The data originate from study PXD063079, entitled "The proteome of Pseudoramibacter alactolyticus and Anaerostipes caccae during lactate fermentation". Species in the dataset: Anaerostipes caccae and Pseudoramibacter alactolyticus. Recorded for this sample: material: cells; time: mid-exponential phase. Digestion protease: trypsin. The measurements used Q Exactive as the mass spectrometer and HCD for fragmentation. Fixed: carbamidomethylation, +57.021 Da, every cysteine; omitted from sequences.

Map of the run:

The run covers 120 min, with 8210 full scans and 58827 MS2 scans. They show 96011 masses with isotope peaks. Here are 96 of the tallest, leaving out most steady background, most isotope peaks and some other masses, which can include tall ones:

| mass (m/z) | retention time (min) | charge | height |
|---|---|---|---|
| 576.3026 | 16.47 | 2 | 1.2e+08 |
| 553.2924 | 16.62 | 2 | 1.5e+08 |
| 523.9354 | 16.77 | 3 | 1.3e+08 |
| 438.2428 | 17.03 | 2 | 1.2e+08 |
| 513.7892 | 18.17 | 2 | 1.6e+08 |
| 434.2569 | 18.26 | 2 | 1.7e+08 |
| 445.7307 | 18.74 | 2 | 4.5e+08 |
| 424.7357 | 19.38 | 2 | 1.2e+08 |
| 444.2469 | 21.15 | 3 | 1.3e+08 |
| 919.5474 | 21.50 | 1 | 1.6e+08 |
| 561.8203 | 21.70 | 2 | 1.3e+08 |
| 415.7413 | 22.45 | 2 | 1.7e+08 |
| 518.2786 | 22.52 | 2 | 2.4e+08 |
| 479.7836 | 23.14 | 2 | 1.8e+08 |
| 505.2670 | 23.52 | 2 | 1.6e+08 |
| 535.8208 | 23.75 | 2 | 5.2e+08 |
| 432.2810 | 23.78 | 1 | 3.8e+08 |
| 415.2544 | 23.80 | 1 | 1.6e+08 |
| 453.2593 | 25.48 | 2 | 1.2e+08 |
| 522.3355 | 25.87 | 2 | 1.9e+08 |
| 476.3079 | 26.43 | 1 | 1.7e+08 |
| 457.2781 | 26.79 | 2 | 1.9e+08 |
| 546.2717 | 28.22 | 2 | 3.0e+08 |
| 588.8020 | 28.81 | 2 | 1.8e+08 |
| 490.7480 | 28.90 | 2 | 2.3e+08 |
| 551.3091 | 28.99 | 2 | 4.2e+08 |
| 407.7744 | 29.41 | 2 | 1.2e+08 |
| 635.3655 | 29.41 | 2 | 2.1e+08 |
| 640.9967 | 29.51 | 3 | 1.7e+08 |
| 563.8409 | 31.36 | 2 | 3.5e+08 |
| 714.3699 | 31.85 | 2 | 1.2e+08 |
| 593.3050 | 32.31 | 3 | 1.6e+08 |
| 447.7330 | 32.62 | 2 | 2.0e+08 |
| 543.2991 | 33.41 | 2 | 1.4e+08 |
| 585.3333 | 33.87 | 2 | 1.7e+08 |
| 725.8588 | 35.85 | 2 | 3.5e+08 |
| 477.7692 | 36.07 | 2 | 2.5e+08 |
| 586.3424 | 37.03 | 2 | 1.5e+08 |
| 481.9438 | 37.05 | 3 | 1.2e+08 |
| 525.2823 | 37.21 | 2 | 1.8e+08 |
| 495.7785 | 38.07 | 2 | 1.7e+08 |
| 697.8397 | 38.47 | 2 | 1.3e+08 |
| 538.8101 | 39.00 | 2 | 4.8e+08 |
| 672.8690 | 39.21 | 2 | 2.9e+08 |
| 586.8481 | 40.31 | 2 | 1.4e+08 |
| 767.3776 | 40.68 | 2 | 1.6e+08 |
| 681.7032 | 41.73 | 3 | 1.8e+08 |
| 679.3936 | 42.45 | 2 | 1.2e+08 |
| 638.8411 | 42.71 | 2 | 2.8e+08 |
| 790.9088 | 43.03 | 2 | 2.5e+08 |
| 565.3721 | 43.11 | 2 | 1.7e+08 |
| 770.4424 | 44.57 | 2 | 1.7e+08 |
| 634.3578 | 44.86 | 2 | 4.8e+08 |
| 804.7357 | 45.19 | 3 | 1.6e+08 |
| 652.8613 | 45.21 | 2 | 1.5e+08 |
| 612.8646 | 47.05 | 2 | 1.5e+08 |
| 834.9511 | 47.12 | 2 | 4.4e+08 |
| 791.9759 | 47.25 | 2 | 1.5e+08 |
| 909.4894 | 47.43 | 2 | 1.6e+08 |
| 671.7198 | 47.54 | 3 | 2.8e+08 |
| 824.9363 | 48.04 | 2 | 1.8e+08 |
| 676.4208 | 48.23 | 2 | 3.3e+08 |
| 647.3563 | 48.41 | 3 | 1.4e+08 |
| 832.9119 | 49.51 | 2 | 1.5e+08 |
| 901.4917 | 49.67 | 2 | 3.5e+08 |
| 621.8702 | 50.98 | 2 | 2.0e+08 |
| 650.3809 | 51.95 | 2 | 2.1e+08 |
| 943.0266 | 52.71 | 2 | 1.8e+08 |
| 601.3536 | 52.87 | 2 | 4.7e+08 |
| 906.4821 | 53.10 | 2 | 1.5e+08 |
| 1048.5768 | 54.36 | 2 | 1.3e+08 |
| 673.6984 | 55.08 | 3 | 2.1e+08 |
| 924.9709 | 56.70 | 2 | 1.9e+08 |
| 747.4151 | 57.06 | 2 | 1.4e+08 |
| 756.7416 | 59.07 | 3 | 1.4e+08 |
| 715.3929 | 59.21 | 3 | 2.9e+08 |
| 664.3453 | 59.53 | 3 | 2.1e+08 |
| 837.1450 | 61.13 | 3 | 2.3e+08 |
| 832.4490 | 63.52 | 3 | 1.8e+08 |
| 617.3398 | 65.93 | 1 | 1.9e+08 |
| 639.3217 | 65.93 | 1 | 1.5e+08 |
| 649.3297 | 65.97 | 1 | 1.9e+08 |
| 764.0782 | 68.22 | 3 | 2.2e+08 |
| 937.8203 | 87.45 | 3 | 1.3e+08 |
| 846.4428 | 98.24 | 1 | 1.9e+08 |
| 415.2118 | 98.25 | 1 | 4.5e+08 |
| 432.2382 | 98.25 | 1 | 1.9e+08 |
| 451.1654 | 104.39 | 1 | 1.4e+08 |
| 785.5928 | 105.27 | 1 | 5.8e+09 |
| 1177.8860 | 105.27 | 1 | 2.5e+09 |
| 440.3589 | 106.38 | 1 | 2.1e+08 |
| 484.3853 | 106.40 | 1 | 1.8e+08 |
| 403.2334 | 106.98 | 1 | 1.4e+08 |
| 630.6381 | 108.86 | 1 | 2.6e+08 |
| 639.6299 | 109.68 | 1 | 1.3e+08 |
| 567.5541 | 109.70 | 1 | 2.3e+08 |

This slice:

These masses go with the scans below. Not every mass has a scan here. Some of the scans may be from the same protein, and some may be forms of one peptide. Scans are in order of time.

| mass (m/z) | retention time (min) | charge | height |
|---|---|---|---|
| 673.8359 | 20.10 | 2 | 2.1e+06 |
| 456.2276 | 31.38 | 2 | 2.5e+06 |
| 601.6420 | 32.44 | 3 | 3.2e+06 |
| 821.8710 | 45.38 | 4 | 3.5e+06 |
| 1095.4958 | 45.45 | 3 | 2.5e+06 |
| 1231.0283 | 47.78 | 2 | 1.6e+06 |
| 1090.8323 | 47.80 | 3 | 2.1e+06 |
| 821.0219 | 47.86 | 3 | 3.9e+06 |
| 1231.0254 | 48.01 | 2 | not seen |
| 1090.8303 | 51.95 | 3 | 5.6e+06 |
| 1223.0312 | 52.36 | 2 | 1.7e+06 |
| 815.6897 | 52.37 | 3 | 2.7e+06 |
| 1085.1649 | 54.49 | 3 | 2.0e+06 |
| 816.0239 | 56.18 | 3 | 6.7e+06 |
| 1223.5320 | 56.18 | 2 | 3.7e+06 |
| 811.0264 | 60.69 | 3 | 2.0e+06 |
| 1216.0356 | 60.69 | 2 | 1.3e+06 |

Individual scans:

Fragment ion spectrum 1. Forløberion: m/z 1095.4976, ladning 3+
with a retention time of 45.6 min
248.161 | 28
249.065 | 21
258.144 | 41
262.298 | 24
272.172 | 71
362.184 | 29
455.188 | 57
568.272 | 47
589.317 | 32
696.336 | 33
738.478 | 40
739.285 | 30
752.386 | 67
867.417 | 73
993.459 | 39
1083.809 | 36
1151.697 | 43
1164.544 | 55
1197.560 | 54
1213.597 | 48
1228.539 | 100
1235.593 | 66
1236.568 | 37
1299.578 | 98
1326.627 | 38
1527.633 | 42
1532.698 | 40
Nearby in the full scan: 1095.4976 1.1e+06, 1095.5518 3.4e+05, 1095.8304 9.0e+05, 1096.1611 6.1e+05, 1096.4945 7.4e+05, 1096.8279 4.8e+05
Peak labels: 589.317 -> y5+; 752.386 -> y6+; 867.417 -> y7+; 1228.539 -> y10+; 1299.578 -> y11+; 455.188 -> b4+; 568.272 -> b5+; 696.336 -> b6+; 1213.597 -> b10+; 993.459 -> b16++; 258.144 -> y2-H2O+; 1164.544 -> y10-CH4SO+
Candidate: TSHEIQKIEM[Oxidation]WDNEDLADM[Oxidation]VDYEALEK
P(correct): 90%
Other possibilities: none found
Protein: Pyruvate:ferredoxin oxidoreductase (nifJ, B0MBA7, Anaerostipes caccae)

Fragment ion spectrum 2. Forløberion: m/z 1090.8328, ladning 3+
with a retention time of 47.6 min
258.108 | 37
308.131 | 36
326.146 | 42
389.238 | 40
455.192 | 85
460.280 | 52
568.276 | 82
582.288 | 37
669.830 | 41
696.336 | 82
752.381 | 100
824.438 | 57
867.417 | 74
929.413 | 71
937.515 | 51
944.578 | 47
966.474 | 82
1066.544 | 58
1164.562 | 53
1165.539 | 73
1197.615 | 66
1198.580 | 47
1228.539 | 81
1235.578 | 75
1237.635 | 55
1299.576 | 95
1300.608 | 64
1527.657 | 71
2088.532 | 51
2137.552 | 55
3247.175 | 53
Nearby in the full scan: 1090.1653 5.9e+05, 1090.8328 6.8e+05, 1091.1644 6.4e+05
Peak labels: 389.238 -> y3+; 460.280 -> y4+; 752.381 -> y6+; 867.417 -> y7+; 966.474 -> y8+; 1228.539 -> y10+; 1299.576 -> y11+; 326.146 -> b3+; 455.192 -> b4+; 568.276 -> b5+; 696.336 -> b6+; 824.438 -> b7+; 937.515 -> b8+; 1066.544 -> b9+; 1197.615 -> b10+; 1235.578 -> y11-CH4SO+; 308.131 -> b3-H2O+
Candidate: TSHEIQKIEMWDNEDLADM[Oxidation]VDYEALEK as its M+2 isotope
P(correct): 70%
Other possibilities: TSHEIQKIEMWDN[Deamidated]EDLADM[Oxidation]VDYEALEK as its M+1 isotope (prob. 30%)
Deamidation and a 13C precursor both add about 1 Da.
Protein: Pyruvate:ferredoxin oxidoreductase (nifJ, B0MBA7, Anaerostipes caccae)

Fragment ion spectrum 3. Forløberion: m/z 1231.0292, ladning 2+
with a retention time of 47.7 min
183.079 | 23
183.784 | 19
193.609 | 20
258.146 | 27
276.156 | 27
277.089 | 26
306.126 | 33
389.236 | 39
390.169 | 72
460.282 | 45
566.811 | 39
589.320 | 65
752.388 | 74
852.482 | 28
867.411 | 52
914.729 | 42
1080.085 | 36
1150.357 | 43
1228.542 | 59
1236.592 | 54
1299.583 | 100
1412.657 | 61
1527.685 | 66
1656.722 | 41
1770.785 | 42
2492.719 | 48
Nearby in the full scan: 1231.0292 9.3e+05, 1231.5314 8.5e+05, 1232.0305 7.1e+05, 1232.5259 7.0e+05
Relative to scan 1, this peptide measures about 823.43 Da lighter. The peaks in common include that scan's y5+, y6+, y7+, y10+ and y11+. Moved by the same mass: scan 1's b10+ to 390.169 (b3+ here).
Peak labels: 276.156 -> y2+; 389.236 -> y3+; 460.282 -> y4+; 589.320 -> y5+; 752.388 -> y6+; 867.411 -> y7+; 1228.542 -> y10+; 1299.583 -> y11+; 1412.657 -> y12+; 1527.685 -> y13+; 1656.722 -> y14+; 1770.785 -> y15+; 390.169 -> b3+; 258.146 -> y2-H2O+
Candidate: IEM[Oxidation]WDNEDLADM[Oxidation]VDYEALEK
P(correct): 99%
Other possibilities: none found
Protein: Pyruvate:ferredoxin oxidoreductase (nifJ, B0MBA7, Anaerostipes caccae)

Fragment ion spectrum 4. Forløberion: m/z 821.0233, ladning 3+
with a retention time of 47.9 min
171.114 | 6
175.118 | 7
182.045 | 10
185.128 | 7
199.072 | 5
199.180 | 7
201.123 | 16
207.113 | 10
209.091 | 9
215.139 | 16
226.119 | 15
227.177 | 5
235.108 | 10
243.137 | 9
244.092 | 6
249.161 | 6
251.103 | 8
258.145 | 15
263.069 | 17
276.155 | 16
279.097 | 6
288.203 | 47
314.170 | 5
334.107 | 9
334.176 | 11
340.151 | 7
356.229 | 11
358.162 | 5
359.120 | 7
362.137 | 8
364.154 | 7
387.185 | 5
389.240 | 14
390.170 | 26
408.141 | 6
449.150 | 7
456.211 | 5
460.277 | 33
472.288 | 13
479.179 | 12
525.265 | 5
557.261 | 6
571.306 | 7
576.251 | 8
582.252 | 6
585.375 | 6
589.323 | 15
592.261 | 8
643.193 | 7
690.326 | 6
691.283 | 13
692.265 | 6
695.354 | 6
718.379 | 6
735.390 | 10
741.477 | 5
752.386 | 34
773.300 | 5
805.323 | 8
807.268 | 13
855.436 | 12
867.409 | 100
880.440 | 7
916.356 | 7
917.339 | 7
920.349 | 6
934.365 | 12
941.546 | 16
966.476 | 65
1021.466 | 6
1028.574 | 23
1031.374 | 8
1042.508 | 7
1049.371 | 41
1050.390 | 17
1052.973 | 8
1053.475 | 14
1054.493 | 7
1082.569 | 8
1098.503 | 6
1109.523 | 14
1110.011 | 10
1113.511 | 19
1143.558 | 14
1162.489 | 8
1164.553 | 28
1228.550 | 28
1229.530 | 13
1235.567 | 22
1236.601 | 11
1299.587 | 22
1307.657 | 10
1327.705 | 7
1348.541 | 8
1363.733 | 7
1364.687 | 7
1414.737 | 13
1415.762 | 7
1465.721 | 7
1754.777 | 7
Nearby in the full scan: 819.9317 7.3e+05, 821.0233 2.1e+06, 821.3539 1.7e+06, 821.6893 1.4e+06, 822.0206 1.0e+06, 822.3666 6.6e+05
Same neutral mass as scan 3, in a different charge state and at about the same time. The peaks in common include scan 3's y2+, y3+, y4+, y5+, y6+, y7+, y10+ and y11+.
Peak labels: 276.155 -> y2+; 389.240 -> y3+; 460.277 -> y4+; 589.323 -> y5+; 752.386 -> y6+; 867.409 -> y7+; 966.476 -> y8+; 1113.511 -> y9+; 557.261 -> y9++; 1228.550 -> y10+; 1299.587 -> y11+; 243.137 -> b2+; 390.170 -> b3+; 576.251 -> b4+; 691.283 -> b5+; 805.323 -> b6+; 934.365 -> b7+; 1049.371 -> b8+; 1162.489 -> b9+; 1348.541 -> b11+; 258.145 -> y2-H2O+; 571.306 -> y5-H2O+; 525.265 -> y9-CH4SO++; 1164.553 -> y10-CH4SO+; 916.356 -> b7-H2O+; 917.339 -> b7-NH3+; 1031.374 -> b8-H2O+; 215.139 -> a2+; 185.128 -> internal LA; 244.092 -> internal NE; 251.103 -> internal DY-CO; 263.069 -> internal DM[Oxidation]; 279.097 -> internal DY; 314.170 -> internal EAL; 334.107 -> internal ADM[Oxidation]; 340.151 -> internal EDL-H2O; 358.162 -> internal EDL; 359.120 -> internal DNE; 362.137 -> internal DM[Oxidation]V; 364.154 -> internal YEA; 408.141 -> internal DYE; 449.150 -> internal M[Oxidation]WD; 479.179 -> internal DYEA
Candidate: IEM[Oxidation]WDNEDLADM[Oxidation]VDYEALEK
P(correct): 99%
Other possibilities: none found
Protein: Pyruvate:ferredoxin oxidoreductase (nifJ, B0MBA7, Anaerostipes caccae)
Likely interfering peptide: NKISEM[Oxidation]VEYMHNLHSEVDIR/3 at m/z 820.73, with 175.118 -> y1+; 288.203 -> y2+; 356.229 -> b3+; 718.379 -> y6+; 855.436 -> y7+; 1082.569 -> y9+

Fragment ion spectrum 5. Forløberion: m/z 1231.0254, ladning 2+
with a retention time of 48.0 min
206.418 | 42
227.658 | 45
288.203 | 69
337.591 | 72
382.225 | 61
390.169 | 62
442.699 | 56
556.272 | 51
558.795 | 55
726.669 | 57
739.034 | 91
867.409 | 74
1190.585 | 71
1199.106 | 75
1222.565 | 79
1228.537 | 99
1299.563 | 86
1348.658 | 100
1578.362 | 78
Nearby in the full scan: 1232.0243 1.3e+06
Same precursor as scan 3 and at about the same time. Recurring here: scan 3's b3+, y7+, y10+ and y11+.
Peak labels: 867.409 -> y7+; 1228.537 -> y10+; 1299.563 -> y11+; 390.169 -> b3+; 1348.658 -> y12-CH4SO+
Candidate: IEM[Oxidation]WDNEDLADM[Oxidation]VDYEALEK
P(correct): 60%
Other possibilities: something else (prob. 40%)
Protein: Pyruvate:ferredoxin oxidoreductase (nifJ, B0MBA7, Anaerostipes caccae), if the peptide is right

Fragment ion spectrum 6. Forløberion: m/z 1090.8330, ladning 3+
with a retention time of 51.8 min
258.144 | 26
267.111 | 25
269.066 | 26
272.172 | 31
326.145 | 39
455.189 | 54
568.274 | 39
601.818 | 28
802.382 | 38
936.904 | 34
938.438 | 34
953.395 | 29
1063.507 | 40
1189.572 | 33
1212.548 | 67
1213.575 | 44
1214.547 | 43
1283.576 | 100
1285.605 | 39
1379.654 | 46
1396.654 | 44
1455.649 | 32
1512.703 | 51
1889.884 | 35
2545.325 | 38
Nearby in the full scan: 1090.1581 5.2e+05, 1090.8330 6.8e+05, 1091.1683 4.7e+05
Peak labels: 1212.548 -> y10+; 1283.576 -> y11+; 1396.654 -> y12+; 326.145 -> b3+; 455.189 -> b4+; 568.274 -> b5+; 1213.575 -> b10+; 936.904 -> b15++; 258.144 -> y2-H2O+; 1379.654 -> y12-NH3+
Candidate: TSHEIQKIEM[Oxidation]WDNEDLADMVDYEALEK as its M+2 isotope
P(correct): 85%
Other possibilities: something else (prob. 15%)
Protein: Pyruvate:ferredoxin oxidoreductase (nifJ, B0MBA7, Anaerostipes caccae)

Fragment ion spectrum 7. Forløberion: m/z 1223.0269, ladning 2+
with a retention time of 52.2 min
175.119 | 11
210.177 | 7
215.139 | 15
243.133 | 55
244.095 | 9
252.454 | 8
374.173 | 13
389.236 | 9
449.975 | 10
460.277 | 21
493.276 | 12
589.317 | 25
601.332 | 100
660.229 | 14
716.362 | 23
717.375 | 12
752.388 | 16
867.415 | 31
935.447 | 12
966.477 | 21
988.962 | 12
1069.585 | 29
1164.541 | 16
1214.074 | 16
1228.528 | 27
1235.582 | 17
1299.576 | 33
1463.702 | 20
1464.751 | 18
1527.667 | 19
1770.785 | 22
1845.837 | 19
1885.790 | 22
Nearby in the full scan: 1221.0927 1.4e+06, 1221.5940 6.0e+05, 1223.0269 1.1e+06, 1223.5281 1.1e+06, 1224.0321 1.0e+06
Relative to scan 3, this peptide measures about 16.00 Da lighter. Shared peaks include scan 3's y4+, y5+, y6+, y7+, y10+, y11+, y13+ and y15+. Moved by the same mass: scan 3's b3+ to 374.173.
Peak labels: 389.236 -> y3+; 460.277 -> y4+; 589.317 -> y5+; 752.388 -> y6+; 867.415 -> y7+; 966.477 -> y8+; 1228.528 -> y10+; 1299.576 -> y11+; 1527.667 -> y13+; 1770.785 -> y15+; 1885.790 -> y16+; 243.133 -> b2+; 374.173 -> b3+; 1164.541 -> y10-CH4SO+; 1235.582 -> y11-CH4SO+; 215.139 -> a2+
Candidate: IEMWDNEDLADM[Oxidation]VDYEALEK
P(correct): 99%
Other possibilities: none found
Protein: Pyruvate:ferredoxin oxidoreductase (nifJ, B0MBA7, Anaerostipes caccae)

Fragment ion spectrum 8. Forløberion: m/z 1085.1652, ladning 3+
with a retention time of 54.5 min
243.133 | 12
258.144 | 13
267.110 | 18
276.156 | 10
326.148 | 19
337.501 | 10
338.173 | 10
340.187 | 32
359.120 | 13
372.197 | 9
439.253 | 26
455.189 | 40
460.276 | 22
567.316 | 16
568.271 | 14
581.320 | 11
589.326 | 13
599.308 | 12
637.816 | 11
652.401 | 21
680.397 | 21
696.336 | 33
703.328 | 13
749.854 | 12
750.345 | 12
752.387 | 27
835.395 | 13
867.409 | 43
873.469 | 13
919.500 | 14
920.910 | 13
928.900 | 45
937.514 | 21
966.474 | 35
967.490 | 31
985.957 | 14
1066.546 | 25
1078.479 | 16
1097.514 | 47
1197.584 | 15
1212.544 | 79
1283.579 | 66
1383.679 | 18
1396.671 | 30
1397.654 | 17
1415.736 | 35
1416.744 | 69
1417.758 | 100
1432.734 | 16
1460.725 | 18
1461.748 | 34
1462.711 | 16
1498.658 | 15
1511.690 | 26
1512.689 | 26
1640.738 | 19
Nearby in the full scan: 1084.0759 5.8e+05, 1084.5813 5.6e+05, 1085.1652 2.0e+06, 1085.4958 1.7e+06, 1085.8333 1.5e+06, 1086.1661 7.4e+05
Peak labels: 276.156 -> y2+; 460.276 -> y4+; 589.326 -> y5+; 752.387 -> y6+; 867.409 -> y7+; 966.474 -> y8+; 1097.514 -> y9+; 1212.544 -> y10+; 1283.579 -> y11+; 1396.671 -> y12+; 1511.690 -> y13+; 1640.738 -> y14+; 326.148 -> b3+; 455.189 -> b4+; 568.271 -> b5+; 696.336 -> b6+; 937.514 -> b8+; 1066.546 -> b9+; 1197.584 -> b10+; 599.308 -> b10++; 1383.679 -> b11+; 749.854 -> b12++; 928.900 -> b15++; 1078.479 -> b18++; 258.144 -> y2-H2O+; 919.500 -> b8-H2O+; 243.133 -> internal EI; 267.110 -> internal HE; 359.120 -> internal DNE; 1512.689 -> y13+ 13C
Candidate: TSHEIQKIEMWDNEDLADMVDYEALEK as its M+1 isotope
P(correct): 99%
Other possibilities: none found
Protein: Pyruvate:ferredoxin oxidoreductase (nifJ, B0MBA7, Anaerostipes caccae)

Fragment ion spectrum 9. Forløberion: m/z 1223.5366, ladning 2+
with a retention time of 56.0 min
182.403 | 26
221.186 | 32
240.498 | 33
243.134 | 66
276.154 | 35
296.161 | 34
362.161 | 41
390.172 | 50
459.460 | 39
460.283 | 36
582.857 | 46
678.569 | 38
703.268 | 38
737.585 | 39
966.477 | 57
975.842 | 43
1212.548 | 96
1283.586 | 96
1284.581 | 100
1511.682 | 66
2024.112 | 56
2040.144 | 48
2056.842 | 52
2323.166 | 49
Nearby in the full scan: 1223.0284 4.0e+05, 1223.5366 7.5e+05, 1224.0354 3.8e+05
Peak labels: 276.154 -> y2+; 460.283 -> y4+; 966.477 -> y8+; 1212.548 -> y10+; 1283.586 -> y11+; 1511.682 -> y13+; 243.134 -> b2+; 390.172 -> b3+; 2056.842 -> b17+; 1284.581 -> y11+ 13C
Candidate: IEM[Oxidation]WDNEDLADMVDYEALEK as its M+1 isotope
P(correct): 85%
Other possibilities: something else (prob. 15%)
Protein: Pyruvate:ferredoxin oxidoreductase (nifJ, B0MBA7, Anaerostipes caccae)

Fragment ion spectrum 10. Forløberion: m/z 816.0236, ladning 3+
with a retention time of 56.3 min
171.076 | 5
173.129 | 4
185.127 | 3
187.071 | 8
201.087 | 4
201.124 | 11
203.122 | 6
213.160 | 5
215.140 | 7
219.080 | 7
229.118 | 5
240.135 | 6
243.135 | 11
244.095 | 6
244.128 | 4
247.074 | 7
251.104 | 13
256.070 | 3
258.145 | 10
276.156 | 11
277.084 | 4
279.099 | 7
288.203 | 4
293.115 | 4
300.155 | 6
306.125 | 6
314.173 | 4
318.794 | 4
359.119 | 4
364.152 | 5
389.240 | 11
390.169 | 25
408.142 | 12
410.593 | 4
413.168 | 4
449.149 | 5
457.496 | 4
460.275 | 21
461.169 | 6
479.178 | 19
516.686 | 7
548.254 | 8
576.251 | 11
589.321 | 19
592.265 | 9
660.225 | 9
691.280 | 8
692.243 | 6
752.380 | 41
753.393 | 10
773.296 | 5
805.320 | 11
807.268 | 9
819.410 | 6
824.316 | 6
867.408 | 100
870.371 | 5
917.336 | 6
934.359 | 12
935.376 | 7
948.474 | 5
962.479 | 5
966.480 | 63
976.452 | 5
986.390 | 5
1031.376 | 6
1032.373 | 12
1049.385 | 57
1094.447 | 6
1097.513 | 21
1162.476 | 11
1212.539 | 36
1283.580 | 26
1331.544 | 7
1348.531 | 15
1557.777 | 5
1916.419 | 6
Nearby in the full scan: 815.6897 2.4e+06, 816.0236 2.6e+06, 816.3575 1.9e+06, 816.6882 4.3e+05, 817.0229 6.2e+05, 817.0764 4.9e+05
Peak labels: 276.156 -> y2+; 389.240 -> y3+; 460.275 -> y4+; 589.321 -> y5+; 752.380 -> y6+; 867.408 -> y7+; 966.480 -> y8+; 1097.513 -> y9+; 1212.539 -> y10+; 1283.580 -> y11+; 243.135 -> b2+; 390.169 -> b3+; 576.251 -> b4+; 691.280 -> b5+; 805.320 -> b6+; 934.359 -> b7+; 1049.385 -> b8+; 1162.476 -> b9+; 1348.531 -> b11+; 258.145 -> y2-H2O+; 948.474 -> y8-H2O+; 917.336 -> b7-NH3+; 1031.376 -> b8-H2O+; 1032.373 -> b8-NH3+; 215.140 -> a2+; 548.254 -> a4+; 185.127 -> internal LA; 187.071 -> internal AD; 201.087 -> internal EA; 201.124 -> internal DL-CO; 219.080 -> internal DM-CO; 229.118 -> internal DL; 247.074 -> internal DM; 251.104 -> internal DY-CO; 277.084 -> internal EM[Oxidation]; 279.099 -> internal DY; 293.115 -> internal YE; 300.155 -> internal DLA; 314.173 -> internal EAL; 359.119 -> internal DNE; 364.152 -> internal YEA; 408.142 -> internal DYE; 449.149 -> internal M[Oxidation]WD; 461.169 -> internal DMVD; 479.178 -> internal DYEA
Candidate: IEM[Oxidation]WDNEDLADMVDYEALEK as its M+1 isotope
P(correct): 98%
Other possibilities: none found
Protein: Pyruvate:ferredoxin oxidoreductase (nifJ, B0MBA7, Anaerostipes caccae)

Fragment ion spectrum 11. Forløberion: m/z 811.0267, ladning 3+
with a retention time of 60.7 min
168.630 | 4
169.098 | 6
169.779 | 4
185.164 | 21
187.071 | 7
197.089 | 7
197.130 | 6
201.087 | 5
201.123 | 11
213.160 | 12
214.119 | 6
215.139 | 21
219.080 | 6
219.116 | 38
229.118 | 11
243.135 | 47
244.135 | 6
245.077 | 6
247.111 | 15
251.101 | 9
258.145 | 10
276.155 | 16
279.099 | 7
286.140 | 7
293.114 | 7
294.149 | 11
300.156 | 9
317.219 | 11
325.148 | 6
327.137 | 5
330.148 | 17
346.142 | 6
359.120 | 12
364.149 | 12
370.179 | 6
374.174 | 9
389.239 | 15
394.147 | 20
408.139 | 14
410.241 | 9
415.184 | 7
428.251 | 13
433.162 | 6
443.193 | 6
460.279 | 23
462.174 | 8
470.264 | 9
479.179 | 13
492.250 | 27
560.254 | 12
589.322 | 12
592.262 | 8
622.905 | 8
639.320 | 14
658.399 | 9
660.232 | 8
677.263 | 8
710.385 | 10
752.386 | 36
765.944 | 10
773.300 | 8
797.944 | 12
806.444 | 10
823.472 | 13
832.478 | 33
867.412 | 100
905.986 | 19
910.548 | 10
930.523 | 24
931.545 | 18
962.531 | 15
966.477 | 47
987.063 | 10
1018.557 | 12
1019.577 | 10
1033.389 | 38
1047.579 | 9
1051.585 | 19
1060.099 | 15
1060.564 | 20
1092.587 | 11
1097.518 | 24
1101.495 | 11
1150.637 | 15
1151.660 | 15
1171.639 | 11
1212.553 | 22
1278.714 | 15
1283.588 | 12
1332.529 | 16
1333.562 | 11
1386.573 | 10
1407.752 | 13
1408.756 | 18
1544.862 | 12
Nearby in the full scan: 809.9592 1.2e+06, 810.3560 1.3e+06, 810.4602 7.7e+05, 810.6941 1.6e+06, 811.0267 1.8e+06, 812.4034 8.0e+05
Peak labels: 276.155 -> y2+; 389.239 -> y3+; 460.279 -> y4+; 589.322 -> y5+; 752.386 -> y6+; 867.412 -> y7+; 966.477 -> y8+; 1097.518 -> y9+; 1212.553 -> y10+; 1283.588 -> y11+; 243.135 -> b2+; 374.174 -> b3+; 560.254 -> b4+; 1033.389 -> b8+; 1332.529 -> b11+; 258.145 -> y2-H2O+; 215.139 -> a2+; 300.156 -> internal DLA; 346.142 -> internal DMV; 359.120 -> internal DNE; 364.149 -> internal YEA; 408.139 -> internal DYE; 415.184 -> internal DLAD; 479.179 -> internal DYEA
Candidate: IEMWDNEDLADMVDYEALEK as its M+2 isotope
P(correct): 99%
Other possibilities: none found
Protein: Pyruvate:ferredoxin oxidoreductase (nifJ, B0MBA7, Anaerostipes caccae)

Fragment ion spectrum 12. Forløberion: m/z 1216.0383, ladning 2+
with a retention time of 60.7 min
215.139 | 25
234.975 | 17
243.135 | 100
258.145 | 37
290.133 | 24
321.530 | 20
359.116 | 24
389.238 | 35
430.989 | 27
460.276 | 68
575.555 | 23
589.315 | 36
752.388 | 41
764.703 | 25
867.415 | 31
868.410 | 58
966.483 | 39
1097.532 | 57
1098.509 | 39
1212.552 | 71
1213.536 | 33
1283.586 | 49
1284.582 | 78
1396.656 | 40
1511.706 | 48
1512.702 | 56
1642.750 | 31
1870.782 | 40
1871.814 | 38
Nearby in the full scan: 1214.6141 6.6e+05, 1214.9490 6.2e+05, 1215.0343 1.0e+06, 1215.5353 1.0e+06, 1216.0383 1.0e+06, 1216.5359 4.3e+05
Peak labels: 389.238 -> y3+; 460.276 -> y4+; 589.315 -> y5+; 752.388 -> y6+; 867.415 -> y7+; 966.483 -> y8+; 1097.532 -> y9+; 1212.552 -> y10+; 1283.586 -> y11+; 1396.656 -> y12+; 1511.706 -> y13+; 243.135 -> b2+; 258.145 -> y2-H2O+; 215.139 -> a2+; 1284.582 -> y11+ 13C; 1512.702 -> y13+ 13C
Candidate: IEMWDNEDLADMVDYEALEK as its M+2 isotope
P(correct): 95%
Other possibilities: IEMWDN[Deamidated]EDLADMVDYEALEK as its M+1 isotope (prob. 5%)
Deamidation and a 13C precursor both add about 1 Da.
Protein: Pyruvate:ferredoxin oxidoreductase (nifJ, B0MBA7, Anaerostipes caccae)

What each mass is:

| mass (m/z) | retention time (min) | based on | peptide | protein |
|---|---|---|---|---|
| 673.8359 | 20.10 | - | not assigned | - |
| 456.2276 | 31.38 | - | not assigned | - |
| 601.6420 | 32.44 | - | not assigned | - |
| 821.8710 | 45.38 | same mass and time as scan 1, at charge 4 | TSHEIQKIEM[Oxidation]WDNEDLADM[Oxidation]VDYEALEK | nifJ |
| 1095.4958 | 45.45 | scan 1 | TSHEIQKIEM[Oxidation]WDNEDLADM[Oxidation]VDYEALEK | nifJ |
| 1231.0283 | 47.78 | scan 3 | IEM[Oxidation]WDNEDLADM[Oxidation]VDYEALEK | nifJ |
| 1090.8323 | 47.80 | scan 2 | TSHEIQKIEMWDNEDLADM[Oxidation]VDYEALEK as its M+2 isotope (uncertain) | nifJ |
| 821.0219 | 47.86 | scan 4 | IEM[Oxidation]WDNEDLADM[Oxidation]VDYEALEK | nifJ |
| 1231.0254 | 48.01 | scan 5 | IEM[Oxidation]WDNEDLADM[Oxidation]VDYEALEK (uncertain) | nifJ, if the peptide is right |
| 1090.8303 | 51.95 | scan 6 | TSHEIQKIEM[Oxidation]WDNEDLADMVDYEALEK as its M+2 isotope | nifJ |
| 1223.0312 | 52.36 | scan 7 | IEMWDNEDLADM[Oxidation]VDYEALEK | nifJ |
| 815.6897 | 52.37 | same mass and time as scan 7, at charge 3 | IEMWDNEDLADM[Oxidation]VDYEALEK | nifJ |
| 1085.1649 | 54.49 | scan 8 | TSHEIQKIEMWDNEDLADMVDYEALEK as its M+1 isotope | nifJ |
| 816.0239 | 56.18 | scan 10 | IEM[Oxidation]WDNEDLADMVDYEALEK as its M+1 isotope | nifJ |
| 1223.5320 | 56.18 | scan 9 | IEM[Oxidation]WDNEDLADMVDYEALEK as its M+1 isotope | nifJ |
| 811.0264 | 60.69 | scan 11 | IEMWDNEDLADMVDYEALEK as its M+2 isotope | nifJ |
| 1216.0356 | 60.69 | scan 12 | IEMWDNEDLADMVDYEALEK as its M+2 isotope | nifJ |

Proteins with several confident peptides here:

- Scans 1, 2, 3, 4, 6, 7, 8, 9, 10, 11 and 12: 2 peptides of Pyruvate:ferredoxin oxidoreductase (nifJ, B0MBA7, Anaerostipes caccae). These scans cover residues 176-202 of its 1174 residues. Scan 5 may belong here too.